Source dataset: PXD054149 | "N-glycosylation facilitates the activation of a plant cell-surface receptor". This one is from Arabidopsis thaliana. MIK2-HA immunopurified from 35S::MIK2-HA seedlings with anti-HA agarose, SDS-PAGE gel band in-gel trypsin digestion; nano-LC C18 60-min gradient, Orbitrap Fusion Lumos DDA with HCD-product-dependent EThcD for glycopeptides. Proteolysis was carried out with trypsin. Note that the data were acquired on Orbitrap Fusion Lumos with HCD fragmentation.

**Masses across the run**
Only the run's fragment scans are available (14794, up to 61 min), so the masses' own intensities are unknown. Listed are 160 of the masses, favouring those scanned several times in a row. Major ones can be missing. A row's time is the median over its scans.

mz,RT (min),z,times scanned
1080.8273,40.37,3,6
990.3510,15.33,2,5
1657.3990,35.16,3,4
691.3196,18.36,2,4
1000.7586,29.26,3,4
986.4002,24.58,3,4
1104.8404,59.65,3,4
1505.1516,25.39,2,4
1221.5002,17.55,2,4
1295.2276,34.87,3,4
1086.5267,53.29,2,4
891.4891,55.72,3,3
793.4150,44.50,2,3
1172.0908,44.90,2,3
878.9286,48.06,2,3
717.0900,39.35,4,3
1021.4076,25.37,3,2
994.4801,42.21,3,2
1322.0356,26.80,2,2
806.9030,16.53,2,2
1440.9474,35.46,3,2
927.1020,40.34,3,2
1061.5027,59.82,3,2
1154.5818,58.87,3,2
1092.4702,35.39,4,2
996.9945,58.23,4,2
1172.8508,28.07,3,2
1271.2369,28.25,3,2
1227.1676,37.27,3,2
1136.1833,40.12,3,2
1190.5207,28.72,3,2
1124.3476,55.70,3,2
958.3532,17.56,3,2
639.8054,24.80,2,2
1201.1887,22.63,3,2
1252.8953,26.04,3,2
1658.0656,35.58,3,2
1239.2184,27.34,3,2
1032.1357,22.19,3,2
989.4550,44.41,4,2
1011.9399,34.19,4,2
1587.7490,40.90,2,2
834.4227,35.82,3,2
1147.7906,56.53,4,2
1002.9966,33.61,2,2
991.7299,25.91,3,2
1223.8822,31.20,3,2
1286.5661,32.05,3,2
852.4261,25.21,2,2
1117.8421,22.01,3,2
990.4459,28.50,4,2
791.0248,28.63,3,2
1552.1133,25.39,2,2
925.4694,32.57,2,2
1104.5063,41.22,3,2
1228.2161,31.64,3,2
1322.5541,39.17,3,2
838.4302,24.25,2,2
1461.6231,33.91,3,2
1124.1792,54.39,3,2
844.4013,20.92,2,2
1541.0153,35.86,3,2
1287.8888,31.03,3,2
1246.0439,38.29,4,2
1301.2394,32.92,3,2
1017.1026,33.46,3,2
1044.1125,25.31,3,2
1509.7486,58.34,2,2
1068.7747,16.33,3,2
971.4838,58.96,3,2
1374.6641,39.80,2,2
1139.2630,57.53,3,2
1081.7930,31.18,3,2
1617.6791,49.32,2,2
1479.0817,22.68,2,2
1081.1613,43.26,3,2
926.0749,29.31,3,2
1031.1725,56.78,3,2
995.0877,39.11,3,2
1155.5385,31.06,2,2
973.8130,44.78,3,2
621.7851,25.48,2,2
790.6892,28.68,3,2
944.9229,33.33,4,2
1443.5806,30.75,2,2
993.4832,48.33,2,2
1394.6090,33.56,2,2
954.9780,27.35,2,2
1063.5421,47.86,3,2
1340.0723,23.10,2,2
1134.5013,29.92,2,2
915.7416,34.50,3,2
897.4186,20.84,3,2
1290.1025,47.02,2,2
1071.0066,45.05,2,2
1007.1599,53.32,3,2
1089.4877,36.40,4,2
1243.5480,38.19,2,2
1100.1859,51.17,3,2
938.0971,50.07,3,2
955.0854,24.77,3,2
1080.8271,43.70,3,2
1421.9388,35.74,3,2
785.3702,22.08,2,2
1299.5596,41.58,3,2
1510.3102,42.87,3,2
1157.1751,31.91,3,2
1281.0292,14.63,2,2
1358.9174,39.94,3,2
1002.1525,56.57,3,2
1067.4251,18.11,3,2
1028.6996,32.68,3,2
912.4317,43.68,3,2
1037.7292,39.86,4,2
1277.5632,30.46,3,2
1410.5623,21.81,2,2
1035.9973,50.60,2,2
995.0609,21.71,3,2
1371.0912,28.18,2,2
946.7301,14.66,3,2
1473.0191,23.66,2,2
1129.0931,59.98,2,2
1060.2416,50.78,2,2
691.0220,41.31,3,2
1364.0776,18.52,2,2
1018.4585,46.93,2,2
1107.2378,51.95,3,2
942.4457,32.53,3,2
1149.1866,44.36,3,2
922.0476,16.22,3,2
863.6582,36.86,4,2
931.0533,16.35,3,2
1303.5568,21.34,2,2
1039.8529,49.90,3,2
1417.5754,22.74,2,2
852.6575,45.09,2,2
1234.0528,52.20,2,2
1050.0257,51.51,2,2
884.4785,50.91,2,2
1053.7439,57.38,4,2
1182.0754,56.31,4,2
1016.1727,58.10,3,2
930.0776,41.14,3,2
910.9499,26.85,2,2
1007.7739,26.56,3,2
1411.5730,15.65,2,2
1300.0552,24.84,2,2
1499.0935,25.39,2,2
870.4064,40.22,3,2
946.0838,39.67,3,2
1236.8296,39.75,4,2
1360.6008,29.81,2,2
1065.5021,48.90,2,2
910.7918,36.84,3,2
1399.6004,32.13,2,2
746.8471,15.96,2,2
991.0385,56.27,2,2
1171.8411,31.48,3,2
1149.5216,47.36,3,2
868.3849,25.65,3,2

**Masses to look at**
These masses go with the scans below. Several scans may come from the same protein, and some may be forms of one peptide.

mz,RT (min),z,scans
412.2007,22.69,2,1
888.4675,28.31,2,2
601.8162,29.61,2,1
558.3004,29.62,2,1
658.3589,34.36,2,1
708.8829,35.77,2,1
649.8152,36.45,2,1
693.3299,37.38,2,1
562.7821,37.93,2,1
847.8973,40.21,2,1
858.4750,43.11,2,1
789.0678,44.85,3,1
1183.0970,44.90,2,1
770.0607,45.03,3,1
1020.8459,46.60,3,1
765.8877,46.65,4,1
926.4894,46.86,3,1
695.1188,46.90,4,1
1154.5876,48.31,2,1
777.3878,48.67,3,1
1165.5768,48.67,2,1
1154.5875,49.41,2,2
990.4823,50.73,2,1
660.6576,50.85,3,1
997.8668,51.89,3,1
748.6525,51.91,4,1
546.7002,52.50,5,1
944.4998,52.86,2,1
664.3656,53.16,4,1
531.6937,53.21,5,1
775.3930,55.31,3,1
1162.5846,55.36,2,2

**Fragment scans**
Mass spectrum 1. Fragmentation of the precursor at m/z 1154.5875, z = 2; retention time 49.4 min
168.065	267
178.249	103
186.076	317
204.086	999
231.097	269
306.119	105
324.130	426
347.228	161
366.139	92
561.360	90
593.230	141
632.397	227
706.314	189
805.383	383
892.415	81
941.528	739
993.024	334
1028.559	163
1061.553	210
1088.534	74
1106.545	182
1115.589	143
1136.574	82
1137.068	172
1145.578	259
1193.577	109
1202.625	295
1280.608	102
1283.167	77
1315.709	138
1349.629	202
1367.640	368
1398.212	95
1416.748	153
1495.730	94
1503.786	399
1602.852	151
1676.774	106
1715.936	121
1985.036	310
Match: GEHPGDLVSTLSSSPPDATLSLK
Est. probability: 0.99
Peak annotations: 306.119 is b3-H2O; 324.130 is b3; 347.228 is y3; 561.360 is y5; 593.230 is b6; 632.397 is y6; 706.314 is b7; 805.383 is b8; 892.415 is b9; 941.528 is y9; 993.024 is y20²⁺; 1028.559 is y10; 1061.553 is y21²⁺; 1088.534 is b11-H2O; 1106.545 is b11; 1115.589 is y11; 1145.578 is precursor-H2O²⁺; 1193.577 is b12; 1202.625 is y12; 1280.608 is b13; 1315.709 is y13; 1349.629 is b14-H2O; 1367.640 is b14; 1416.748 is y14; 1503.786 is y15; 1602.852 is y16; 1676.774 is b17; 1715.936 is y17; 1985.036 is y20

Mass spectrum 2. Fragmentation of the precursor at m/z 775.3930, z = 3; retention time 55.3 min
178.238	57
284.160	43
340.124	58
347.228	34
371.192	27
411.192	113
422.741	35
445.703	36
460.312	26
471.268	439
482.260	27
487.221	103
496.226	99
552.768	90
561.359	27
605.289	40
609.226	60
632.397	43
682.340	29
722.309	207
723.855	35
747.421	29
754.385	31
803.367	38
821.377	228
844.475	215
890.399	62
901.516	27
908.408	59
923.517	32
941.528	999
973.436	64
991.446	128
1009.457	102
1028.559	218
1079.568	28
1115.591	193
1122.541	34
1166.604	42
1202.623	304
Relative to scan 1, this peptide measures about 16.00 Da heavier. Shared peaks include that scan's y3, y5, y6, y9, y10, y11 and y12. Shifted by that mass: scan 1's b3 to 340.124, b6 to 609.226, b7 to 722.309, b8 to 821.377, b9 to 908.408.
Match: GEH(ox)PGDLVSTLSSSPPDATLSLK
Est. probability: 0.50
Alternative assignments: GEHP(ox)GDLVSTLSSSPPDATLSLK 0.20
Peak annotations (best match): 340.124 is b3; 347.228 is y3; 411.192 is b8²⁺; 422.741 is y8²⁺; 445.703 is b9-H2O²⁺; 460.312 is y4; 471.268 is y9²⁺; 482.260 is internal PGDLV; 496.226 is b10-H2O²⁺; 552.768 is b11-H2O²⁺; 561.359 is y5; 605.289 is b12²⁺; 609.226 is b6; 632.397 is y6; 722.309 is b7; 747.421 is y7; 803.367 is b8-H2O; 821.377 is b8; 844.475 is y8; 890.399 is b9-H2O; 908.408 is b9; 923.517 is y9-H2O; 941.528 is y9; 991.446 is b10-H2O; 1009.457 is b10; 1028.559 is y10; 1115.591 is y11; 1122.541 is b11; 1202.623 is y12

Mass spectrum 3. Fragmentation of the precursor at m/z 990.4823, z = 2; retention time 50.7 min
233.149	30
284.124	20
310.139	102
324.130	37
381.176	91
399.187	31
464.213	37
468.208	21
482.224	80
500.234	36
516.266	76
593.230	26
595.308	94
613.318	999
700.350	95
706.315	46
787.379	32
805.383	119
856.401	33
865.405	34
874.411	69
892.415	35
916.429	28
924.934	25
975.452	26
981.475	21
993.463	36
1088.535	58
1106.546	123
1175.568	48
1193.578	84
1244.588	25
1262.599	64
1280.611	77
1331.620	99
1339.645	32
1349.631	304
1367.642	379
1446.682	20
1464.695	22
Relative to scan 1, the neutral mass is about 328.21 Da lighter. Recurring here: that scan's b6, b7, b8, b9, b11, b12, b13 and b14. Shifted by that mass: that scan's y5 to 233.149 (y2 here), y9 to 613.318 (y6 here), y10 to 700.350 (y7 here), y11 to 787.379 (y8 here), y12 to 874.411 (y9 here).
Match: GEHPGDLVSTLSSSPPDATL
Est. probability: 0.99
Peak annotations: 233.149 is y2; 284.124 is internal PDA; 310.139 is internal PPD; 324.130 is b3; 381.176 is internal PPDA; 482.224 is internal PPDAT; 516.266 is y5; 593.230 is b6; 595.308 is y6-H2O; 613.318 is y6; 700.350 is y7; 706.315 is b7; 787.379 is y8; 805.383 is b8; 856.401 is y9-H2O; 865.405 is b18-H2O²⁺; 874.411 is y9; 892.415 is b9; 924.934 is b19²⁺; 975.452 is b10-H2O; 981.475 is precursor-H2O²⁺; 993.463 is b10; 1088.535 is y11; 1106.546 is b11; 1175.568 is y12; 1193.578 is b12; 1262.599 is b13-H2O; 1280.611 is b13; 1339.645 is a14; 1349.631 is b14-H2O; 1367.642 is b14; 1446.682 is b15-H2O; 1464.695 is b15

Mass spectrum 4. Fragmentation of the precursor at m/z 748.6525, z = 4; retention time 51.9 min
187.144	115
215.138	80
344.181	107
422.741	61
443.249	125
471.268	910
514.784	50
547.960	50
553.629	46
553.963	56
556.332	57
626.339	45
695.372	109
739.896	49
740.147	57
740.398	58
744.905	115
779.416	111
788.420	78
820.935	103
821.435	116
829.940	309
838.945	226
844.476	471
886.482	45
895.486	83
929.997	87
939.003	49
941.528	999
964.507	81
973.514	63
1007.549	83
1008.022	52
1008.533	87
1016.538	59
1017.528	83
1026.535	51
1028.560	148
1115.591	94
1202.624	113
Relative to scan 1, the neutral mass is about 683.42 Da heavier. The peaks in common include scan 1's y9, y10, y11 and y12. Moved by the same mass: that scan's b3 to 1007.549 (b9 here).
Match: TLEVIKGEHPGDLVSTLSSSPPDATLSLK
Est. probability: 0.99
Peak annotations: 187.144 is a2; 215.138 is b2; 344.181 is b3; 422.741 is y8²⁺; 443.249 is b4; 471.268 is y9²⁺; 514.784 is y10²⁺; 556.332 is b5; 626.339 is b18³⁺; 695.372 is b13²⁺; 744.905 is b14²⁺; 779.416 is b15-H2O²⁺; 788.420 is b15²⁺; 829.940 is b16-H2O²⁺; 838.945 is b16²⁺; 844.476 is y8; 886.482 is b17-H2O²⁺; 895.486 is b17²⁺; 929.997 is b18-H2O²⁺; 939.003 is b18²⁺; 941.528 is y9; 973.514 is b19-H2O²⁺; 1007.549 is b9; 1017.528 is b20-NH3²⁺; 1028.560 is y10; 1115.591 is y11; 1202.624 is y12

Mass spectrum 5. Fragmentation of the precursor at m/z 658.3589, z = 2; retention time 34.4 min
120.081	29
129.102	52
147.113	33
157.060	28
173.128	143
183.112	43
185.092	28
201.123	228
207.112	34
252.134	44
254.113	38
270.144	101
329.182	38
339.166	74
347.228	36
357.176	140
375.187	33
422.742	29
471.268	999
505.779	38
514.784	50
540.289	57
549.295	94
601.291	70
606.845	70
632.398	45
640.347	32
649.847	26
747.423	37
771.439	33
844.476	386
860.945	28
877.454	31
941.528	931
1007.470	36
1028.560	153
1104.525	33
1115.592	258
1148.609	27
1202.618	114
Against scan 1, the neutral mass is about 992.46 Da lighter. The peaks in common include scan 1's y3, y6, y9, y10, y11 and y12. Moved by the same mass: that scan's b12 to 201.123 (b2 here), b14 to 375.187 (b4 here).
Match: LSSSPPDATLSLK
Est. probability: 0.99
Peak annotations: 129.102 is y1-H2O; 147.113 is y1; 173.128 is a2; 183.112 is b2-H2O; 185.092 is internal SP; 201.123 is b2; 270.144 is b3-H2O; 347.228 is y3; 357.176 is b4-H2O; 375.187 is b4; 422.742 is y8²⁺; 471.268 is y9²⁺; 505.779 is y10-H2O²⁺; 514.784 is y10²⁺; 549.295 is y11-H2O²⁺; 632.398 is y6; 649.847 is precursor-NH3²⁺; 747.423 is y7; 844.476 is y8; 941.528 is y9; 1028.560 is y10; 1115.592 is y11; 1202.618 is y12

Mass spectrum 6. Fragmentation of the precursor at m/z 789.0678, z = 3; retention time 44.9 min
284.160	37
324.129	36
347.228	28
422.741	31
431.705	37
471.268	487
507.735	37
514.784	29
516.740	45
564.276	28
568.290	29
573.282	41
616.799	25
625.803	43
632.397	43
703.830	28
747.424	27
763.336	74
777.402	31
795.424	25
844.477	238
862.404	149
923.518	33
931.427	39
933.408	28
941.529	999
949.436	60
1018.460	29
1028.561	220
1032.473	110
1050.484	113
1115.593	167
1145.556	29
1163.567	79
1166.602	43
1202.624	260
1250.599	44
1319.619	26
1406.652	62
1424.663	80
Compared with scan 1, the neutral mass is about 57.02 Da heavier. Shared peaks include scan 1's b3, y3, y6, y9, y10, y11 and y12. Shifted by that mass: scan 1's b7 to 763.336, b8 to 862.404, b9 to 949.436, b11 to 1163.567, b12 to 1250.599.
Match: GEHPGD(cam)LVSTLSSSPPDATLSLK
Est. probability: 0.65
Peak annotations: 324.129 is b3; 347.228 is y3; 422.741 is y8²⁺; 431.705 is b8²⁺; 471.268 is y9²⁺; 514.784 is y10²⁺; 516.740 is b10-H2O²⁺; 573.282 is b11-H2O²⁺; 616.799 is b12-H2O²⁺; 625.803 is b12²⁺; 632.397 is y6; 703.830 is b14-H2O²⁺; 747.424 is y7; 763.336 is b7; 844.477 is y8; 862.404 is b8; 923.518 is y9-H2O; 931.427 is b9-H2O; 941.529 is y9; 949.436 is b9; 1028.561 is y10; 1032.473 is b10-H2O; 1050.484 is b10; 1115.593 is y11; 1145.556 is b11-H2O; 1163.567 is b11; 1202.624 is y12; 1250.599 is b12; 1319.619 is b13-H2O; 1406.652 is b14-H2O; 1424.663 is b14

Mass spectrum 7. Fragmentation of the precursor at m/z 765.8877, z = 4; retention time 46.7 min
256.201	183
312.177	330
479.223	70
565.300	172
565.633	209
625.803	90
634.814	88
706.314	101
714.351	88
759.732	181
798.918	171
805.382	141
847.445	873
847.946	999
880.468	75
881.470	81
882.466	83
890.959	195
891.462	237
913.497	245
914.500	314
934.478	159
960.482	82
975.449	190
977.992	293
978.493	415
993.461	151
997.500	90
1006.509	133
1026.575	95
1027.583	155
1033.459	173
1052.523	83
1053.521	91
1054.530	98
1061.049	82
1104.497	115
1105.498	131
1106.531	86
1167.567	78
Match: GEHPGDLVSTLSSSPPDATLSLK(cam)SISDHR
Est. probability: 0.25
Alternative assignments: GEHPGDLVSTLSSSPPD(cam)ATLSLKSISDHR 0.15
Peak annotations (best match): 312.177 is y2; 565.300 is y15³⁺; 565.633 is y15³⁺ 13C; 706.314 is b7; 714.351 is y6; 798.918 is y14²⁺; 805.382 is b8; 847.445 is y15²⁺; 847.946 is y15²⁺ 13C; 890.959 is y16²⁺; 891.462 is y16²⁺ 13C; 934.478 is y17²⁺; 975.449 is b10-H2O; 977.992 is y18²⁺; 978.493 is y18²⁺ 13C; 993.461 is b10

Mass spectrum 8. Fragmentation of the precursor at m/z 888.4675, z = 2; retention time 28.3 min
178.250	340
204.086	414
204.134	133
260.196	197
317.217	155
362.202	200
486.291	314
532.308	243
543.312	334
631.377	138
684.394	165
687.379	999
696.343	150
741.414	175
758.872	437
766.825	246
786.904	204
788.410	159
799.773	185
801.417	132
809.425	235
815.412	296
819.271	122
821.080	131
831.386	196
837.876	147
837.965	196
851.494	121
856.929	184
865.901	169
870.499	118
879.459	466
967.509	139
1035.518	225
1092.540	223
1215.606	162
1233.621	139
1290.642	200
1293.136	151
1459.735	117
Match: SISDHRLPEPTPEIK(cam)
Est. probability: 0.50
Alternative assignments: SISDHRLPEPTPE(cam)IK 0.20
Peak annotations (best match): 204.134 is y1; 317.217 is y2; 543.312 is y4; 687.379 is y11²⁺; 696.343 is b6; 741.414 is y6; 786.904 is b14²⁺; 788.410 is y13²⁺; 809.425 is b7; 879.459 is precursor-H2O²⁺; 967.509 is y8; 1035.518 is b9; 1215.606 is b11-H2O; 1233.621 is b11

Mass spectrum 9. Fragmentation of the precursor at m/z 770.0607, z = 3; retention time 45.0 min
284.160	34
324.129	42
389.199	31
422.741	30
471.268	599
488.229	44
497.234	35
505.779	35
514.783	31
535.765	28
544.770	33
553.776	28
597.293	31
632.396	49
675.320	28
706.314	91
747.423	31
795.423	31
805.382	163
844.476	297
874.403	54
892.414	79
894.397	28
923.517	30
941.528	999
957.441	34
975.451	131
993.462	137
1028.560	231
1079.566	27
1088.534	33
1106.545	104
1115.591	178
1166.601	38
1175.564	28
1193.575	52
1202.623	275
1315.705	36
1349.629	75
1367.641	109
Same neutral mass as scan 1, at another charge, but 4 min earlier. Shared peaks include scan 1's b12, b14, y6, y9, y10, y11, y12 and y13.
Match: GEHPGDLVSTLSSSPPDATLSLK
Est. probability: 0.99
Peak annotations: 324.129 is b3; 422.741 is y8²⁺; 471.268 is y9²⁺; 488.229 is b10-H2O²⁺; 497.234 is b10²⁺; 505.779 is y10-H2O²⁺; 514.783 is y10²⁺; 544.770 is b11-H2O²⁺; 553.776 is b11²⁺; 597.293 is b12²⁺; 632.396 is y6; 675.320 is b14-H2O²⁺; 706.314 is b7; 747.423 is y7; 805.382 is b8; 844.476 is y8; 874.403 is b18²⁺; 892.414 is b9; 923.517 is y9-H2O; 941.528 is y9; 975.451 is b10-H2O; 993.462 is b10; 1028.560 is y10; 1088.534 is b11-H2O; 1106.545 is b11; 1115.591 is y11; 1175.564 is b12-H2O; 1193.575 is b12; 1202.623 is y12; 1315.705 is y13; 1349.629 is b14-H2O; 1367.641 is b14

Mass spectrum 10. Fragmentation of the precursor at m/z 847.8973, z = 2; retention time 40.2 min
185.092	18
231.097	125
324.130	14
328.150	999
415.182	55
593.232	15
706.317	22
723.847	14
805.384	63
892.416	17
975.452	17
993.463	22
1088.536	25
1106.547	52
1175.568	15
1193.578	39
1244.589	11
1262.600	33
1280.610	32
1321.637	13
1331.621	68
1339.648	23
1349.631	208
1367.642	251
Relative to scan 3, this peptide measures about 285.17 Da lighter. Shared peaks include scan 3's b7, b8, b9, b10, b11, b12, b13 and b14. Moved by the same mass: scan 3's y5 to 231.097 (y2 here), y6 to 328.150 (y3 here), y7 to 415.182 (y4 here).
Match: GEHPGDLVSTLSSSPPD
Est. probability: 0.99
Peak annotations: 185.092 is internal SP; 231.097 is y2; 324.130 is b3; 328.150 is y3; 415.182 is y4; 593.232 is b6; 706.317 is b7; 723.847 is b15-H2O²⁺; 805.384 is b8; 892.416 is b9; 975.452 is b10-H2O; 993.463 is b10; 1088.536 is b11-H2O; 1106.547 is b11; 1175.568 is b12-H2O; 1193.578 is b12; 1262.600 is b13-H2O; 1280.610 is b13; 1339.648 is a14; 1349.631 is b14-H2O; 1367.642 is b14

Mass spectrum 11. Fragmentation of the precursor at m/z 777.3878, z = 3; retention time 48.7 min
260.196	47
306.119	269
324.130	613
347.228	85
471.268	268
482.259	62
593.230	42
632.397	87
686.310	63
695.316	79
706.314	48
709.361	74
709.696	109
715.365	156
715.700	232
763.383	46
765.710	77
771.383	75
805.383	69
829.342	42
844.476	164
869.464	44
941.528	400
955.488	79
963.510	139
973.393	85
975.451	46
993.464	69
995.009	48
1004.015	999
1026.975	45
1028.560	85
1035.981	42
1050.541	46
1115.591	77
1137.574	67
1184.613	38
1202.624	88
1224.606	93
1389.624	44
Match: unknown

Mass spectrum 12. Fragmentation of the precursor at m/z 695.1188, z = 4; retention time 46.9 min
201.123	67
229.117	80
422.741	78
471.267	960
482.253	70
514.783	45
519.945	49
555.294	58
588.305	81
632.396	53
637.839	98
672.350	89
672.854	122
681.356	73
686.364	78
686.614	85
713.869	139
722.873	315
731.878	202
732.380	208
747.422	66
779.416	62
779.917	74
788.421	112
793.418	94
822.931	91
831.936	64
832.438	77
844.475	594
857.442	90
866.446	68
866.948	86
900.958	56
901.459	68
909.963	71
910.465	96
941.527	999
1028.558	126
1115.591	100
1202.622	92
Against scan 4, this peptide measures about 214.13 Da lighter. The peaks in common include that scan's y8, y8²⁺, y9, y9²⁺, y10, y10²⁺, y11 and y12. Moved by the same mass, divided by the ion's charge: that scan's b4 to 229.117 (b2 here), b9 to 793.418 (b7 here), b13²⁺ to 588.305 (b11²⁺ here), b14²⁺ to 637.839 (b12²⁺ here), b15²⁺ to 681.356 (b13²⁺ here).
Match: EVIKGEHPGDLVSTLSSSPPDATLSLK
Est. probability: 0.99
Peak annotations: 201.123 is a2; 229.117 is b2; 422.741 is y8²⁺; 471.267 is y9²⁺; 514.783 is y10²⁺; 588.305 is b11²⁺; 632.396 is y6; 637.839 is b12²⁺; 672.350 is b13-H2O²⁺; 672.854 is b13-H2O²⁺ 13C; 681.356 is b13²⁺; 722.873 is b14-H2O²⁺; 731.878 is b14²⁺; 732.380 is b14²⁺ 13C; 747.422 is y7; 779.416 is b15-H2O²⁺; 779.917 is b15-H2O²⁺ 13C; 788.421 is b15²⁺; 793.418 is b7; 822.931 is b16-H2O²⁺; 831.936 is b16²⁺; 832.438 is b16²⁺ 13C; 844.475 is y8; 866.446 is b17-H2O²⁺; 866.948 is b17-H2O²⁺ 13C; 909.963 is b18-H2O²⁺; 910.465 is b18-H2O²⁺ 13C; 941.527 is y9; 1028.558 is y10; 1115.591 is y11; 1202.622 is y12

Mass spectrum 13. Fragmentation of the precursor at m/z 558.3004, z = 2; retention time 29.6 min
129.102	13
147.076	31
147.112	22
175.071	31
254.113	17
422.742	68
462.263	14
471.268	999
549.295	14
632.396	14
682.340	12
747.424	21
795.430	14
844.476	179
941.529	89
Relative to scan 5, the neutral mass is about 200.12 Da lighter. The peaks in common include scan 5's y1, y6, y7, y8, y8²⁺, y9 and y9²⁺. Shifted by that mass: that scan's b4 to 175.071 (b2 here).
Match: SSPPDATLSLK
Est. probability: 0.99
Peak annotations: 129.102 is y1-H2O; 147.076 is a2; 147.112 is y1; 175.071 is b2; 254.113 is b3-H2O; 422.742 is y8²⁺; 462.263 is y9-H2O²⁺; 471.268 is y9²⁺; 549.295 is precursor-H2O²⁺; 632.396 is y6; 747.424 is y7; 844.476 is y8; 941.529 is y9

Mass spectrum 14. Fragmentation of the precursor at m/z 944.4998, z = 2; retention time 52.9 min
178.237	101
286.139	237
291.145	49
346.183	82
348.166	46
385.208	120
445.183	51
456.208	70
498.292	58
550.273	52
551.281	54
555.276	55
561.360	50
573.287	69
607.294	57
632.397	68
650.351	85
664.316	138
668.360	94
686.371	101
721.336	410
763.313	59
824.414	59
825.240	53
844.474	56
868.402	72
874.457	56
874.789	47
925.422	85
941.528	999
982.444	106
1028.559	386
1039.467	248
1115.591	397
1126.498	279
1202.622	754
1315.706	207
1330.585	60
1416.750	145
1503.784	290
Compared with scan 9, this peptide measures about 420.18 Da lighter. Shared peaks include that scan's y6, y8, y9, y10, y11, y12 and y13. Moved by the same mass: scan 9's b7 to 286.139 (b3 here), b8 to 385.208 (b4 here), b10 to 573.287 (b6 here), b11 to 686.371 (b7 here).
Match: GDLVSTLSSSPPDATLSLK
Est. probability: 0.99
Peak annotations: 286.139 is b3; 385.208 is b4; 555.276 is b6-H2O; 561.360 is y5; 573.287 is b6; 632.397 is y6; 668.360 is b7-H2O; 686.371 is b7; 844.474 is y8; 941.528 is y9; 1028.559 is y10; 1115.591 is y11; 1202.622 is y12; 1315.706 is y13; 1416.750 is y14; 1503.784 is y15

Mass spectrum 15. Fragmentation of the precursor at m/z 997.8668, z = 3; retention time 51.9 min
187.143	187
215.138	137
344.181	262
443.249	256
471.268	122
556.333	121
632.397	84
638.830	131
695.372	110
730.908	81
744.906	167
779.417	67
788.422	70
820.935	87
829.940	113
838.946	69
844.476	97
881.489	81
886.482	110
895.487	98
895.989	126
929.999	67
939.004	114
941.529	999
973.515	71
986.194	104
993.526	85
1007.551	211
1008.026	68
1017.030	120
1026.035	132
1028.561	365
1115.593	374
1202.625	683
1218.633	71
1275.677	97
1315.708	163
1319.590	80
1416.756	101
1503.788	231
The same neutral mass as scan 4, in a different charge state and at about the same time. The peaks in common include scan 4's b17²⁺, b18²⁺, y8, y9, y9²⁺, y10, y11 and y12.
Match: TLEVIKGEHPGDLVSTLSSSPPDATLSLK
Est. probability: 0.99
Peak annotations: 187.143 is a2; 215.138 is b2; 344.181 is b3; 443.249 is b4; 471.268 is y9²⁺; 556.333 is b5; 632.397 is y6; 638.830 is b12²⁺; 695.372 is b13²⁺; 744.906 is b14²⁺; 779.417 is b15-H2O²⁺; 788.422 is b15²⁺; 829.940 is b16-H2O²⁺; 838.946 is b16²⁺; 844.476 is y8; 886.482 is b17-H2O²⁺; 895.487 is b17²⁺; 895.989 is b17²⁺ 13C; 929.999 is b18-H2O²⁺; 939.004 is b18²⁺; 941.529 is y9; 973.515 is b19-H2O²⁺; 1007.551 is b9; 1017.030 is b20-H2O²⁺; 1026.035 is b20²⁺; 1028.561 is y10; 1115.593 is y11; 1202.625 is y12; 1218.633 is y24²⁺; 1315.708 is y13; 1416.756 is y14; 1503.788 is y15

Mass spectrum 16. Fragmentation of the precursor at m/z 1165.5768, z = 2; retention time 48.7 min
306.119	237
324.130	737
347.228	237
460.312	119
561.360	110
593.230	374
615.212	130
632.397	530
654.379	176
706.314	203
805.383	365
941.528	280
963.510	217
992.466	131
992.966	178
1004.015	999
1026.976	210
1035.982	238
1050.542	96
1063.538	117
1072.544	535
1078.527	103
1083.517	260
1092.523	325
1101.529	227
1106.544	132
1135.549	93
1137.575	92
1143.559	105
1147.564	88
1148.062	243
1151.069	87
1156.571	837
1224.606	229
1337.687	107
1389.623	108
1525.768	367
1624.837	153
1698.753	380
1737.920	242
Against scan 1, the neutral mass is about 21.98 Da heavier. Recurring here: that scan's b3, b6, b7, b8, b11, y3, y5 and y6. Shifted by that mass: that scan's b17 to 1698.753, y9 to 963.510, y10 to 1050.542, y11 to 1137.575, y12 to 1224.606.
Match: GEHPGDLVSTLSSSPPDATLSLK with a sodium ion in place of a proton (+21.982 Da) (unlocalised)
Est. probability: 0.90
Peak annotations: 306.119 is b3-H2O; 324.130 is b3; 347.228 is y3; 460.312 is y4; 561.360 is y5; 593.230 is b6; 632.397 is y6; 706.314 is b7; 805.383 is b8; 963.510 is y9; 992.466 is b20²⁺; 992.966 is b20²⁺ 13C; 1004.015 is y20²⁺; 1026.976 is b21-H2O²⁺; 1035.982 is b21²⁺; 1050.542 is y10; 1063.538 is y21-H2O²⁺; 1072.544 is y21²⁺; 1083.517 is b22-H2O²⁺; 1092.523 is b22²⁺; 1106.544 is b11; 1137.575 is y11; 1156.571 is precursor-H2O²⁺; 1224.606 is y12; 1337.687 is y13; 1525.768 is y15; 1624.837 is y16; 1698.753 is b17; 1737.920 is y17

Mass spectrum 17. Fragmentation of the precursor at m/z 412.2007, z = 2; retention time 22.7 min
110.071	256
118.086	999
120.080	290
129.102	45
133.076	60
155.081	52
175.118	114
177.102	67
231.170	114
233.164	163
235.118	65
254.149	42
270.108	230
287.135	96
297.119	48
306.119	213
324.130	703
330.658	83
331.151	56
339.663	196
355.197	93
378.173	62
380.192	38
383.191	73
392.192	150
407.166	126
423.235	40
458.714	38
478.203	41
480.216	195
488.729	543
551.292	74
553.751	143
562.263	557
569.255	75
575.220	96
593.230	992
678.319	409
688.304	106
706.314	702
Compared with scan 10, this peptide measures about 871.39 Da lighter. Shared peaks include scan 10's b3, b6 and b7.
Match: GEHPGDLV
Est. probability: 0.95
Peak annotations: 110.071 is imm(H); 118.086 is y1; 155.081 is internal PG; 231.170 is y2; 235.118 is internal HP; 270.108 is internal PGD; 297.119 is b6²⁺; 306.119 is b3-H2O; 324.130 is b3; 383.191 is internal PGDL; 407.166 is internal HPGD; 478.203 is b5; 575.220 is b6-H2O; 593.230 is b6; 678.319 is a7; 688.304 is b7-H2O; 706.314 is b7

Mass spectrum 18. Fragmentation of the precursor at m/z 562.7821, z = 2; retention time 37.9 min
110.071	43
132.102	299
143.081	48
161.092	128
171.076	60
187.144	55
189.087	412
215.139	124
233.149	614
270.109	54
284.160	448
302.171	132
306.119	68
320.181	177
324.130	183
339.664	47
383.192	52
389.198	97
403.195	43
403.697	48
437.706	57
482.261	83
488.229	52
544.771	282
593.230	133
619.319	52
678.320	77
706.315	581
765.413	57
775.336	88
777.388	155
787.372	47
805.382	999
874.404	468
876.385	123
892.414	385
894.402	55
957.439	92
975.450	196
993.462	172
Relative to scan 17, the neutral mass is about 301.16 Da heavier. The peaks in common include scan 17's b3, b6 and b7.
Match: GEHPGDLVSTL
Est. probability: 0.99
Peak annotations: 110.071 is imm(H); 132.102 is y1; 161.092 is internal ST-CO; 171.076 is internal ST-H2O; 189.087 is internal ST; 215.139 is y2-H2O; 233.149 is y2; 270.109 is internal PGD; 302.171 is y3-H2O; 306.119 is b3-H2O; 320.181 is y3; 324.130 is b3; 383.192 is internal PGDL; 403.195 is b8²⁺; 437.706 is b9-H2O²⁺; 482.261 is internal PGDLV; 488.229 is b10-H2O²⁺; 593.230 is b6; 678.320 is a7; 706.315 is b7; 777.388 is a8; 787.372 is b8-H2O; 805.382 is b8; 874.404 is b9-H2O; 892.414 is b9; 975.450 is b10-H2O; 993.462 is b10

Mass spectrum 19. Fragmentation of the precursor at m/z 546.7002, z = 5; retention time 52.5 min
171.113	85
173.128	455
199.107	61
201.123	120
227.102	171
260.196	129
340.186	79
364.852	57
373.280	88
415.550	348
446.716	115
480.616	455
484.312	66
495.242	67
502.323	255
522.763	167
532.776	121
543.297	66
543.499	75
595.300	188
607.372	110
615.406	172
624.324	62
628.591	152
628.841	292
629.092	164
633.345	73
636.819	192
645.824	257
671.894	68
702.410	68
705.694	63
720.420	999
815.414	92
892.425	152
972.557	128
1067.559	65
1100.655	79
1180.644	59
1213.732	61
Match: SISDHRLPE(cam)PTPEIKEEVLEILK
Est. probability: 0.30
Alternative assignments: SISD(cam)HRLPEPTPEIKEEVLEILK 0.20; SISDH(cam)RLPEPTPEIKEEVLEILK 0.20
Peak annotations (best match): 171.113 is internal PT-CO; 173.128 is a2; 199.107 is internal PT; 201.123 is b2; 227.102 is internal PE; 260.196 is y2; 340.186 is internal PEI; 364.852 is b9³⁺; 373.280 is y3; 480.616 is y12³⁺; 484.312 is y4-H2O; 502.323 is y4; 543.297 is precursor-NH3⁵⁺; 543.499 is precursor-NH3⁵⁺ 13C; 595.300 is b10²⁺; 607.372 is y10²⁺; 615.406 is y5; 636.819 is b11-H2O²⁺; 645.824 is b11²⁺; 671.894 is y11²⁺; 705.694 is b18³⁺; 720.420 is y12²⁺; 815.414 is b14²⁺; 972.557 is y8; 1100.655 is y9; 1213.732 is y10

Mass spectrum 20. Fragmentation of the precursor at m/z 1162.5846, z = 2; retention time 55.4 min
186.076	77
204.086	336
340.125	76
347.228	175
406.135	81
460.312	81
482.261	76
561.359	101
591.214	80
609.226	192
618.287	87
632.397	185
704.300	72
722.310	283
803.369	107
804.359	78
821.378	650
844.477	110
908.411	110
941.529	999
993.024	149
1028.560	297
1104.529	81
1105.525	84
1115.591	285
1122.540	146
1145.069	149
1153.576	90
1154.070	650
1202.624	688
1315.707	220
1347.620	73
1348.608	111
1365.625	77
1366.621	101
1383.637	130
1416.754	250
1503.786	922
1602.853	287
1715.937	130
Compared with scan 1, the neutral mass is about 15.99 Da heavier. Shared peaks include scan 1's y11, y12, y13, y14, y15, y16, y17 and y20²⁺. Moved by the same mass: scan 1's b3 to 340.125, b6 to 609.226, b7 to 722.310, b8 to 821.378, b9 to 908.411.
Match: GEH(ox)PGDLVSTLSSSPPDATLSLK
Est. probability: 0.70
Peak annotations: 340.125 is b3; 347.228 is y3; 460.312 is y4; 482.261 is internal PGDLV; 561.359 is y5; 591.214 is b6-H2O; 609.226 is b6; 632.397 is y6; 704.300 is b7-H2O; 722.310 is b7; 803.369 is b8-H2O; 821.378 is b8; 844.477 is y8; 908.411 is b9; 941.529 is y9; 993.024 is y20²⁺; 1028.560 is y10; 1104.529 is b11-H2O; 1105.525 is b11-H2O 13C; 1115.591 is y11; 1122.540 is b11; 1153.576 is precursor-H2O²⁺; 1154.070 is precursor-NH3²⁺; 1202.624 is y12; 1315.707 is y13; 1365.625 is b14-H2O; 1366.621 is b14-H2O 13C; 1383.637 is b14; 1416.754 is y14; 1503.786 is y15; 1602.853 is y16; 1715.937 is y17

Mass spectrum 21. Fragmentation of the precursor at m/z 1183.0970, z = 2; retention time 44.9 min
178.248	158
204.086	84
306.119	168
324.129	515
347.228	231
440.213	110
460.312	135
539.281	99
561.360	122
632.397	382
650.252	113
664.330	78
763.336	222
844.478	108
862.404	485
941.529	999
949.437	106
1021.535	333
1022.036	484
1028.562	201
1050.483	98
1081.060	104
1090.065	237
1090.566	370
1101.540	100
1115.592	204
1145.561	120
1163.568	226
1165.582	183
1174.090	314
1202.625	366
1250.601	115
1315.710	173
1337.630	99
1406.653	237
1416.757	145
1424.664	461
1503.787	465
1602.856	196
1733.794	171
Against scan 1, this peptide measures about 57.02 Da heavier. Shared peaks include that scan's y9, y10, y11, y12, y13, y14, y15 and y16. Moved by the same mass: that scan's b6 to 650.252, b7 to 763.336, b8 to 862.404, b9 to 949.437, b11 to 1163.568.
Match: GEHPGD(cam)LVSTLSSSPPDATLSLK
Est. probability: 0.70
Peak annotations: 306.119 is b3-H2O; 324.129 is b3; 347.228 is y3; 440.213 is internal PGD(cam)L; 460.312 is y4; 539.281 is internal PGD(cam)LV; 561.360 is y5; 632.397 is y6; 650.252 is b6; 763.336 is b7; 844.478 is y8; 862.404 is b8; 941.529 is y9; 949.437 is b9; 1021.535 is y20²⁺; 1022.036 is y20²⁺ 13C; 1028.562 is y10; 1050.483 is b10; 1081.060 is y21-H2O²⁺; 1090.065 is y21²⁺; 1090.566 is y21²⁺ 13C; 1115.592 is y11; 1145.561 is b11-H2O; 1163.568 is b11; 1174.090 is precursor-H2O²⁺; 1202.625 is y12; 1250.601 is b12; 1315.710 is y13; 1337.630 is b13; 1406.653 is b14-H2O; 1416.757 is y14; 1424.664 is b14; 1503.787 is y15; 1602.856 is y16; 1733.794 is b17

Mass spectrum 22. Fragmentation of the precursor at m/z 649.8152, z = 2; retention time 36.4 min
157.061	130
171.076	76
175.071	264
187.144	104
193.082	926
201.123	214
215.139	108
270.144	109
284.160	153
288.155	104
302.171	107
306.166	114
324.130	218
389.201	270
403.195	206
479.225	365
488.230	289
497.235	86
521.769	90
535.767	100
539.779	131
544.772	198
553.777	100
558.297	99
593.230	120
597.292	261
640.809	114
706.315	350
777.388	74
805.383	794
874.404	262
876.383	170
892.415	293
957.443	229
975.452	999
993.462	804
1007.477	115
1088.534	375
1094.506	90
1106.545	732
Against scan 18, this peptide measures about 174.07 Da heavier. Shared peaks include scan 18's b3, b6, b7, b8, b8²⁺, b9 and b10. Shifted by that mass: scan 18's y1 to 306.166 (y3 here).
Match: GEHPGDLVSTLSS
Est. probability: 0.99
Peak annotations: 175.071 is y2-H2O; 187.144 is internal TL-CO; 193.082 is y2; 201.123 is internal LS; 215.139 is internal TL; 284.160 is internal STL-H2O; 288.155 is y3-H2O; 302.171 is internal STL; 306.166 is y3; 324.130 is b3; 389.201 is y4-H2O; 403.195 is b8²⁺; 488.230 is b10-H2O²⁺; 497.235 is b10²⁺; 544.772 is b11-H2O²⁺; 553.777 is b11²⁺; 593.230 is b6; 597.292 is b12²⁺; 640.809 is precursor-H2O²⁺; 706.315 is b7; 777.388 is a8; 805.383 is b8; 874.404 is b9-H2O; 892.415 is b9; 975.452 is b10-H2O; 993.462 is b10; 1088.534 is b11-H2O; 1106.545 is b11

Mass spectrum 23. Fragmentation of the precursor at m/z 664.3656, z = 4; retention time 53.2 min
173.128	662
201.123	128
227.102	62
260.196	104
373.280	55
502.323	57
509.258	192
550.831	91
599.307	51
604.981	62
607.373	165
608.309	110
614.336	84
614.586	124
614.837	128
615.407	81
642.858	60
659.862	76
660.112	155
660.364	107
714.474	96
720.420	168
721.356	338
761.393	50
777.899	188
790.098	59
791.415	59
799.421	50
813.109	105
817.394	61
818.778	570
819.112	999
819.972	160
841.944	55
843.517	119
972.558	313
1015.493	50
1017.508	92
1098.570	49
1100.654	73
Match: SISD(-h2o)HRLPEPTPEIKEEVLEILK
Est. probability: 0.70
Alternative assignments: SIS(-h2o)DHRLPEPTPEIKEEVLEILK 0.15
Peak annotations (best match): 173.128 is a2; 201.123 is b2; 227.102 is internal PE; 260.196 is y2; 373.280 is y3; 502.323 is y4; 509.258 is b9²⁺; 550.831 is y9²⁺; 599.307 is b11-H2O²⁺; 607.373 is y10²⁺; 608.309 is b11²⁺; 614.336 is y21⁴⁺; 614.586 is y21⁴⁺ 13C; 614.837 is y21⁴⁺ 13C2; 615.407 is y5; 659.862 is precursor-H2O⁴⁺; 660.112 is precursor-NH3⁴⁺; 660.364 is precursor-NH3⁴⁺ 13C; 714.474 is y6; 720.420 is y12²⁺; 721.356 is b13²⁺; 761.393 is b20³⁺; 777.899 is b14²⁺; 791.415 is b7; 818.778 is y21³⁺; 819.112 is y21³⁺ 13C; 841.944 is b15²⁺; 843.517 is y7; 972.558 is y8; 1017.508 is b9; 1100.654 is y9

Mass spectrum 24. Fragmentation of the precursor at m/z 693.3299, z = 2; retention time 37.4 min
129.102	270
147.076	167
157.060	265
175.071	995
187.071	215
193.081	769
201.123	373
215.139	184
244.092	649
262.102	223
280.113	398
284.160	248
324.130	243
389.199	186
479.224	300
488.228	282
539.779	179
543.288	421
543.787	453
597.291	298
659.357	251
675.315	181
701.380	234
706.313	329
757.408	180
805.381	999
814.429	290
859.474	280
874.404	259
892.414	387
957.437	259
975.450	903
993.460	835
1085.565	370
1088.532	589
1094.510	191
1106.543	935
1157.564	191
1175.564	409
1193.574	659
Compared with scan 22, the neutral mass is about 87.03 Da heavier. The peaks in common include that scan's b3, b7, b8, b9, b10, b11, b12²⁺ and y2.
Match: GEHPGDLVSTLSSS
Est. probability: 0.99
Peak annotations: 175.071 is y2-H2O; 187.071 is b2; 193.081 is y2; 201.123 is internal LS; 215.139 is internal TL; 262.102 is y3-H2O; 280.113 is y3; 324.130 is b3; 389.199 is internal STLS; 488.228 is b10-H2O²⁺; 597.291 is b12²⁺; 706.313 is b7; 805.381 is b8; 874.404 is b9-H2O; 892.414 is b9; 975.450 is b10-H2O; 993.460 is b10; 1088.532 is b11-H2O; 1106.543 is b11; 1175.564 is b12-H2O; 1193.574 is b12

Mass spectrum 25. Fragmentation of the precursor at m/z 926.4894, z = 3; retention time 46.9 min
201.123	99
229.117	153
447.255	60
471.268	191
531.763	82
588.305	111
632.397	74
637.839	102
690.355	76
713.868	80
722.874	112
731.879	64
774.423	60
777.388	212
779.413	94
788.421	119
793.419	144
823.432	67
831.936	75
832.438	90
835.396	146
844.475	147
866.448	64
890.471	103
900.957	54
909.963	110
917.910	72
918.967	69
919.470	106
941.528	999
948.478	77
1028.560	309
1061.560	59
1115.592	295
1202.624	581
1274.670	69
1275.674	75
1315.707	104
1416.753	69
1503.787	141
The same neutral mass as scan 12, in a different charge state and at about the same time. Recurring here: scan 12's b16²⁺, y6, y8, y9, y9²⁺, y10, y11 and y12.
Match: EVIKGEHPGDLVSTLSSSPPDATLSLK
Est. probability: 0.99
Peak annotations: 201.123 is a2; 229.117 is b2; 471.268 is y9²⁺; 531.763 is b10²⁺; 588.305 is b11²⁺; 632.397 is y6; 637.839 is b12²⁺; 722.874 is b14-H2O²⁺; 731.879 is b14²⁺; 779.413 is b15-H2O²⁺; 788.421 is b15²⁺; 793.419 is b7; 831.936 is b16²⁺; 832.438 is b16²⁺ 13C; 844.475 is y8; 866.448 is b17-H2O²⁺; 890.471 is b8; 909.963 is b18-H2O²⁺; 918.967 is b18²⁺; 919.470 is b18²⁺ 13C; 941.528 is y9; 1028.560 is y10; 1061.560 is y21²⁺; 1115.592 is y11; 1202.624 is y12; 1274.670 is b12; 1275.674 is b12 13C; 1315.707 is y13; 1416.753 is y14; 1503.787 is y15

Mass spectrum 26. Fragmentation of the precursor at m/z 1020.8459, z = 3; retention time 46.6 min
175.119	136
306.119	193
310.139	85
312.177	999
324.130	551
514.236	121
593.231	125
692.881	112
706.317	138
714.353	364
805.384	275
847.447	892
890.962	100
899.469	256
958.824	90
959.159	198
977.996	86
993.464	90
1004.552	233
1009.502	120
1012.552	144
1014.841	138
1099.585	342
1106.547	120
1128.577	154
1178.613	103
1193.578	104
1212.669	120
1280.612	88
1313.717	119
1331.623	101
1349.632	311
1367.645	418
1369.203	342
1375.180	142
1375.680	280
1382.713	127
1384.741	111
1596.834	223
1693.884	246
Relative to scan 1, the neutral mass is about 752.36 Da heavier. The peaks in common include that scan's b3, b6, b7, b8, b11, b12, b13 and b14. Shifted by that mass, divided by the ion's charge: scan 1's y3 to 1099.585 (y9 here), y5 to 1313.717 (y11 here), y6 to 1384.741 (y12 here), y9 to 1693.884 (y15 here), y20²⁺ to 1369.203 (y26²⁺ here).
Match: GEHPGDLVSTLSSSPPDATLSLK(cam)SISDHR
Est. probability: 0.90
Peak annotations: 175.119 is y1; 306.119 is b3-H2O; 310.139 is internal PPD; 312.177 is y2; 324.130 is b3; 514.236 is y4; 593.231 is b6; 692.881 is y12²⁺; 706.317 is b7; 714.353 is y6; 805.384 is b8; 847.447 is y15²⁺; 890.962 is y16²⁺; 899.469 is y7; 958.824 is y27³⁺; 959.159 is y27³⁺ 13C; 977.996 is y18²⁺; 993.464 is b10; 1012.552 is y8; 1014.841 is precursor-H2O³⁺; 1099.585 is y9; 1106.547 is b11; 1128.577 is y21²⁺; 1193.578 is b12; 1212.669 is y10; 1280.612 is b13; 1313.717 is y11; 1349.632 is b14-H2O; 1367.645 is b14; 1369.203 is y26²⁺; 1375.180 is b27²⁺; 1375.680 is b27²⁺ 13C; 1384.741 is y12; 1596.834 is y14; 1693.884 is y15

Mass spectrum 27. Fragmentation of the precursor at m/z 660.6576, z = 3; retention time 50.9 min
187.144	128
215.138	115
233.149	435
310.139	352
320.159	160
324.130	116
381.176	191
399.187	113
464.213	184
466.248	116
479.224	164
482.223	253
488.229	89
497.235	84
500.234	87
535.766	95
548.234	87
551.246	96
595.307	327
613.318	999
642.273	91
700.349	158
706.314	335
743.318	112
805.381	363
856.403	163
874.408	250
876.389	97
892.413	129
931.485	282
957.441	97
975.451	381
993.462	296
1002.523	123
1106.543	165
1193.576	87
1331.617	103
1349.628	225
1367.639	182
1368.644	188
The same neutral mass as scan 3, at another charge and at about the same time. Shared peaks include scan 3's b10, b11, b12, b14, y2, y6, y7 and y9.
Match: GEHPGDLVSTLSSSPPDATL
Est. probability: 0.99
Peak annotations: 215.138 is y2-H2O; 233.149 is y2; 310.139 is internal PPD; 324.130 is b3; 381.176 is internal PPDA; 482.223 is internal PPDAT; 488.229 is b10-H2O²⁺; 497.235 is b10²⁺; 595.307 is y6-H2O; 613.318 is y6; 700.349 is y7; 706.314 is b7; 805.381 is b8; 856.403 is y9-H2O; 874.408 is y9; 892.413 is b9; 975.451 is b10-H2O; 993.462 is b10; 1106.543 is b11; 1193.576 is b12; 1349.628 is b14-H2O; 1367.639 is b14; 1368.644 is b14 13C

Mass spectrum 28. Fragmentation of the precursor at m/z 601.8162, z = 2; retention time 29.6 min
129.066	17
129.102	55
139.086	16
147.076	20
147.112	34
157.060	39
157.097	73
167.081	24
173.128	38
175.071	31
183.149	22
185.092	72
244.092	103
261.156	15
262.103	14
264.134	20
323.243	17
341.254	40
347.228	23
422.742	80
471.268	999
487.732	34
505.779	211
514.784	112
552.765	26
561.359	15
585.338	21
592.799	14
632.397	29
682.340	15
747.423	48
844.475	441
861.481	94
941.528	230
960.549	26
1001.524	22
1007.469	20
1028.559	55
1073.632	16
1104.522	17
Compared with scan 13, the neutral mass is about 87.03 Da heavier. The peaks in common include that scan's b2, y1, y6, y7, y8, y8²⁺, y9 and y9²⁺.
Match: SSSPPDATLSLK
Est. probability: 0.99
Peak annotations: 129.102 is y1-H2O; 147.076 is a2; 147.112 is y1; 157.060 is b2-H2O; 157.097 is internal SP-CO; 167.081 is internal SP-H2O; 175.071 is b2; 185.092 is internal SP; 244.092 is b3-H2O; 262.103 is b3; 347.228 is y3; 422.742 is y8²⁺; 471.268 is y9²⁺; 505.779 is y10-H2O²⁺; 514.784 is y10²⁺; 561.359 is y5; 632.397 is y6; 747.423 is y7; 844.475 is y8; 941.528 is y9; 1028.559 is y10

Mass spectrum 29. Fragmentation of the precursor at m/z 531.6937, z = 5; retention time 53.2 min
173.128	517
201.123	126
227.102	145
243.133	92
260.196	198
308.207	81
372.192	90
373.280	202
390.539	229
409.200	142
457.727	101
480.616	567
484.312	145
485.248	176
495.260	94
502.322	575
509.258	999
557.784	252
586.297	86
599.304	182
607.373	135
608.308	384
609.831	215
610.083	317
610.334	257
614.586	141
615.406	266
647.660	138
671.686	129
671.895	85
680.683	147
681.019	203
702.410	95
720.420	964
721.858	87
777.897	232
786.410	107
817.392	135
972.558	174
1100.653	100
Match: SISD(-h2o)HRLPEPTPEIKEEVLEILK
Est. probability: 0.60
Alternative assignments: SIS(-h2o)DHRLPEPTPEIKEEVLEILK 0.15; SISDHRLPE(-h2o)PTPEIKEEVLEILK 0.10
Peak annotations (best match): 173.128 is a2; 201.123 is b2; 227.102 is internal PE; 243.133 is internal EI; 260.196 is y2; 308.207 is y5²⁺; 372.192 is b10³⁺; 373.280 is y3; 480.616 is y12³⁺; 484.312 is y4-H2O; 502.322 is y4; 509.258 is b9²⁺; 557.784 is b10²⁺; 599.304 is b11-H2O²⁺; 607.373 is y10²⁺; 608.308 is b11²⁺; 615.406 is y5; 647.660 is b17³⁺; 671.895 is y11²⁺; 680.683 is b18³⁺; 681.019 is b18³⁺ 13C; 720.420 is y12²⁺; 777.897 is b14²⁺; 972.558 is y8; 1100.653 is y9

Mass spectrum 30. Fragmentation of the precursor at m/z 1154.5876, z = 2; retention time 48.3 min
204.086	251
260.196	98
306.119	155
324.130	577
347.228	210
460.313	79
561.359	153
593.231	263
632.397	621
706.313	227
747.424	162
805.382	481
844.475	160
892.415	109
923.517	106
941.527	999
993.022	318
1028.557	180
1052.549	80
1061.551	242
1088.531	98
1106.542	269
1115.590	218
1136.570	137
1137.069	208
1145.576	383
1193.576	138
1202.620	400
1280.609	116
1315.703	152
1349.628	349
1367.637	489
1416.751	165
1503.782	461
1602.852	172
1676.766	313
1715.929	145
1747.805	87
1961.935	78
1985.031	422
The same precursor as scan 1. Recurring here: scan 1's y13, y14, y15, y16, y17, y20, y20²⁺ and y21²⁺.
Match: GEHPGDLVSTLSSSPPDATLSLK
Est. probability: 0.99
Peak annotations: 260.196 is y2; 306.119 is b3-H2O; 324.130 is b3; 347.228 is y3; 460.313 is y4; 561.359 is y5; 593.231 is b6; 632.397 is y6; 706.313 is b7; 747.424 is y7; 805.382 is b8; 844.475 is y8; 892.415 is b9; 923.517 is y9-H2O; 941.527 is y9; 993.022 is y20²⁺; 1028.557 is y10; 1052.549 is y21-H2O²⁺; 1061.551 is y21²⁺; 1088.531 is b11-H2O; 1106.542 is b11; 1115.590 is y11; 1145.576 is precursor-H2O²⁺; 1193.576 is b12; 1202.620 is y12; 1280.609 is b13; 1315.703 is y13; 1349.628 is b14-H2O; 1367.637 is b14; 1416.751 is y14; 1503.782 is y15; 1602.852 is y16; 1676.766 is b17; 1715.929 is y17; 1747.805 is b18; 1961.935 is b20; 1985.031 is y20

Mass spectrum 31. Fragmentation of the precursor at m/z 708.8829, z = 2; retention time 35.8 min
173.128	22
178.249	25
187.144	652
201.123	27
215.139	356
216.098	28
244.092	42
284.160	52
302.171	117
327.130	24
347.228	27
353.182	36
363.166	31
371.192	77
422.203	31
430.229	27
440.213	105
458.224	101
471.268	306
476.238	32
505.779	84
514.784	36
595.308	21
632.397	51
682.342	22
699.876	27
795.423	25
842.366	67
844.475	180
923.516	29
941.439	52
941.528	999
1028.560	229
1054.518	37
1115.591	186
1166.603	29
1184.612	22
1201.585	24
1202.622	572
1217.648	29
Against scan 5, the neutral mass is about 101.05 Da heavier. Shared peaks include scan 5's y6, y8, y9, y9²⁺, y10, y10²⁺, y11 and y12. Moved by the same mass: scan 5's b2 to 302.171 (b3 here), b4 to 476.238 (b5 here).
Match: TLSSSPPDATLSLK
Est. probability: 0.99
Peak annotations: 173.128 is internal LS-CO; 187.144 is a2; 201.123 is internal LS; 215.139 is b2; 284.160 is b3-H2O; 302.171 is b3; 347.228 is y3; 371.192 is b4-H2O; 458.224 is b5-H2O; 471.268 is y9²⁺; 476.238 is b5; 505.779 is y10-H2O²⁺; 514.784 is y10²⁺; 595.308 is internal PPDATL; 632.397 is y6; 699.876 is precursor-H2O²⁺; 844.475 is y8; 923.516 is y9-H2O; 941.528 is y9; 1028.560 is y10; 1115.591 is y11; 1184.612 is y12-H2O; 1202.622 is y12

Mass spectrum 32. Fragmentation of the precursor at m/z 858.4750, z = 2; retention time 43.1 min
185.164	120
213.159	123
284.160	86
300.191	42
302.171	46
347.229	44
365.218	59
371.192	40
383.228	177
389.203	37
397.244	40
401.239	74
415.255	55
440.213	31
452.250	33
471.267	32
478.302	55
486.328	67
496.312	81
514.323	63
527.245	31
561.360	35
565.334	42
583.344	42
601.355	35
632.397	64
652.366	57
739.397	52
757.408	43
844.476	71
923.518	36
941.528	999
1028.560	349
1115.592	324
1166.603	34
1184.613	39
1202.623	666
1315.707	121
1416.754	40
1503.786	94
Against scan 14, this peptide measures about 172.05 Da lighter. Recurring here: scan 14's y8, y9, y10, y11, y12, y13, y14 and y15. Shifted by that mass: that scan's b4 to 213.159 (b2 here), b6 to 401.239 (b4 here), b7 to 514.323 (b5 here).
Match: LVSTLSSSPPDATLSLK
Est. probability: 0.99
Peak annotations: 185.164 is a2; 213.159 is b2; 284.160 is internal STL-H2O; 300.191 is b3; 302.171 is internal STL; 347.229 is y3; 383.228 is b4-H2O; 389.203 is internal STLS; 401.239 is b4; 415.255 is internal TLSL; 471.267 is y9²⁺; 486.328 is a5; 496.312 is b5-H2O; 514.323 is b5; 561.360 is y5; 583.344 is b6-H2O; 601.355 is b6; 632.397 is y6; 757.408 is b8-H2O; 844.476 is y8; 923.518 is y9-H2O; 941.528 is y9; 1028.560 is y10; 1115.592 is y11; 1184.613 is y12-H2O; 1202.623 is y12; 1315.707 is y13; 1416.754 is y14; 1503.786 is y15

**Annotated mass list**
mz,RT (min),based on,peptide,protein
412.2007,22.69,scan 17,GEHPGDLV,MIK2
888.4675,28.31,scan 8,SISDHRLPEPTPEIK(cam) (uncertain),"MIK2, if the peptide is right"
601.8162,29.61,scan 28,SSSPPDATLSLK,MIK2
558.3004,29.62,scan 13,SSPPDATLSLK,MIK2
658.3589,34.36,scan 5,LSSSPPDATLSLK,MIK2
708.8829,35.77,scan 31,TLSSSPPDATLSLK,MIK2
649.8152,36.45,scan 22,GEHPGDLVSTLSS,MIK2
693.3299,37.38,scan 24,GEHPGDLVSTLSSS,MIK2
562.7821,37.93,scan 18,GEHPGDLVSTL,MIK2
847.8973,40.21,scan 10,GEHPGDLVSTLSSSPPD,MIK2
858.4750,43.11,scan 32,LVSTLSSSPPDATLSLK,MIK2
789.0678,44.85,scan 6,GEHPGD(cam)LVSTLSSSPPDATLSLK (uncertain),"MIK2, if the peptide is right"
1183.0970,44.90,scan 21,GEHPGD(cam)LVSTLSSSPPDATLSLK (uncertain),"MIK2, if the peptide is right"
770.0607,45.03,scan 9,GEHPGDLVSTLSSSPPDATLSLK,MIK2
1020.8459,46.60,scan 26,GEHPGDLVSTLSSSPPDATLSLK(cam)SISDHR,MIK2
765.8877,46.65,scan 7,GEHPGDLVSTLSSSPPDATLSLK(cam)SISDHR (only a guess),"MIK2, if the peptide is right"
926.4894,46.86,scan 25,EVIKGEHPGDLVSTLSSSPPDATLSLK,MIK2
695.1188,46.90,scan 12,EVIKGEHPGDLVSTLSSSPPDATLSLK,MIK2
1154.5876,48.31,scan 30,GEHPGDLVSTLSSSPPDATLSLK,MIK2
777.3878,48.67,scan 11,not assigned,-
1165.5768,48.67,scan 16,GEHPGDLVSTLSSSPPDATLSLK + a sodium ion in place of a proton (+21.982 Da) (site open),MIK2
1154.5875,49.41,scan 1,GEHPGDLVSTLSSSPPDATLSLK,MIK2
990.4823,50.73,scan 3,GEHPGDLVSTLSSSPPDATL,MIK2
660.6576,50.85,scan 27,GEHPGDLVSTLSSSPPDATL,MIK2
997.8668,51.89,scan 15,TLEVIKGEHPGDLVSTLSSSPPDATLSLK,MIK2
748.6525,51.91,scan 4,TLEVIKGEHPGDLVSTLSSSPPDATLSLK,MIK2
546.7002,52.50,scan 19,SISDHRLPE(cam)PTPEIKEEVLEILK (only a guess),"MIK2, if the peptide is right"
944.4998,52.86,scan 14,GDLVSTLSSSPPDATLSLK,MIK2
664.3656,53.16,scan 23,SISD(-h2o)HRLPEPTPEIKEEVLEILK (site uncertain),MIK2
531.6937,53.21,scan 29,SISD(-h2o)HRLPEPTPEIKEEVLEILK (site uncertain),MIK2
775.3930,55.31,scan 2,GEH(ox)PGDLVSTLSSSPPDATLSLK (uncertain),"MIK2, if the peptide is right"
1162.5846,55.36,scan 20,GEH(ox)PGDLVSTLSSSPPDATLSLK (uncertain),"MIK2, if the peptide is right"

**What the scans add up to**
- Scans 1, 3, 4, 5, 9, 10, 12, 13, 14, 15, 16, 17, 18, 22, 23, 24, 25, 26, 27, 28, 29, 30, 31 and 32: 17 peptides of MDIS1-interacting receptor like kinase 2 (MIK2, Q8VZG8). These scans cover residues 970-1021 of its 1045 residues. Scans 2, 6, 7, 8, 19, 20 and 21 may belong here too.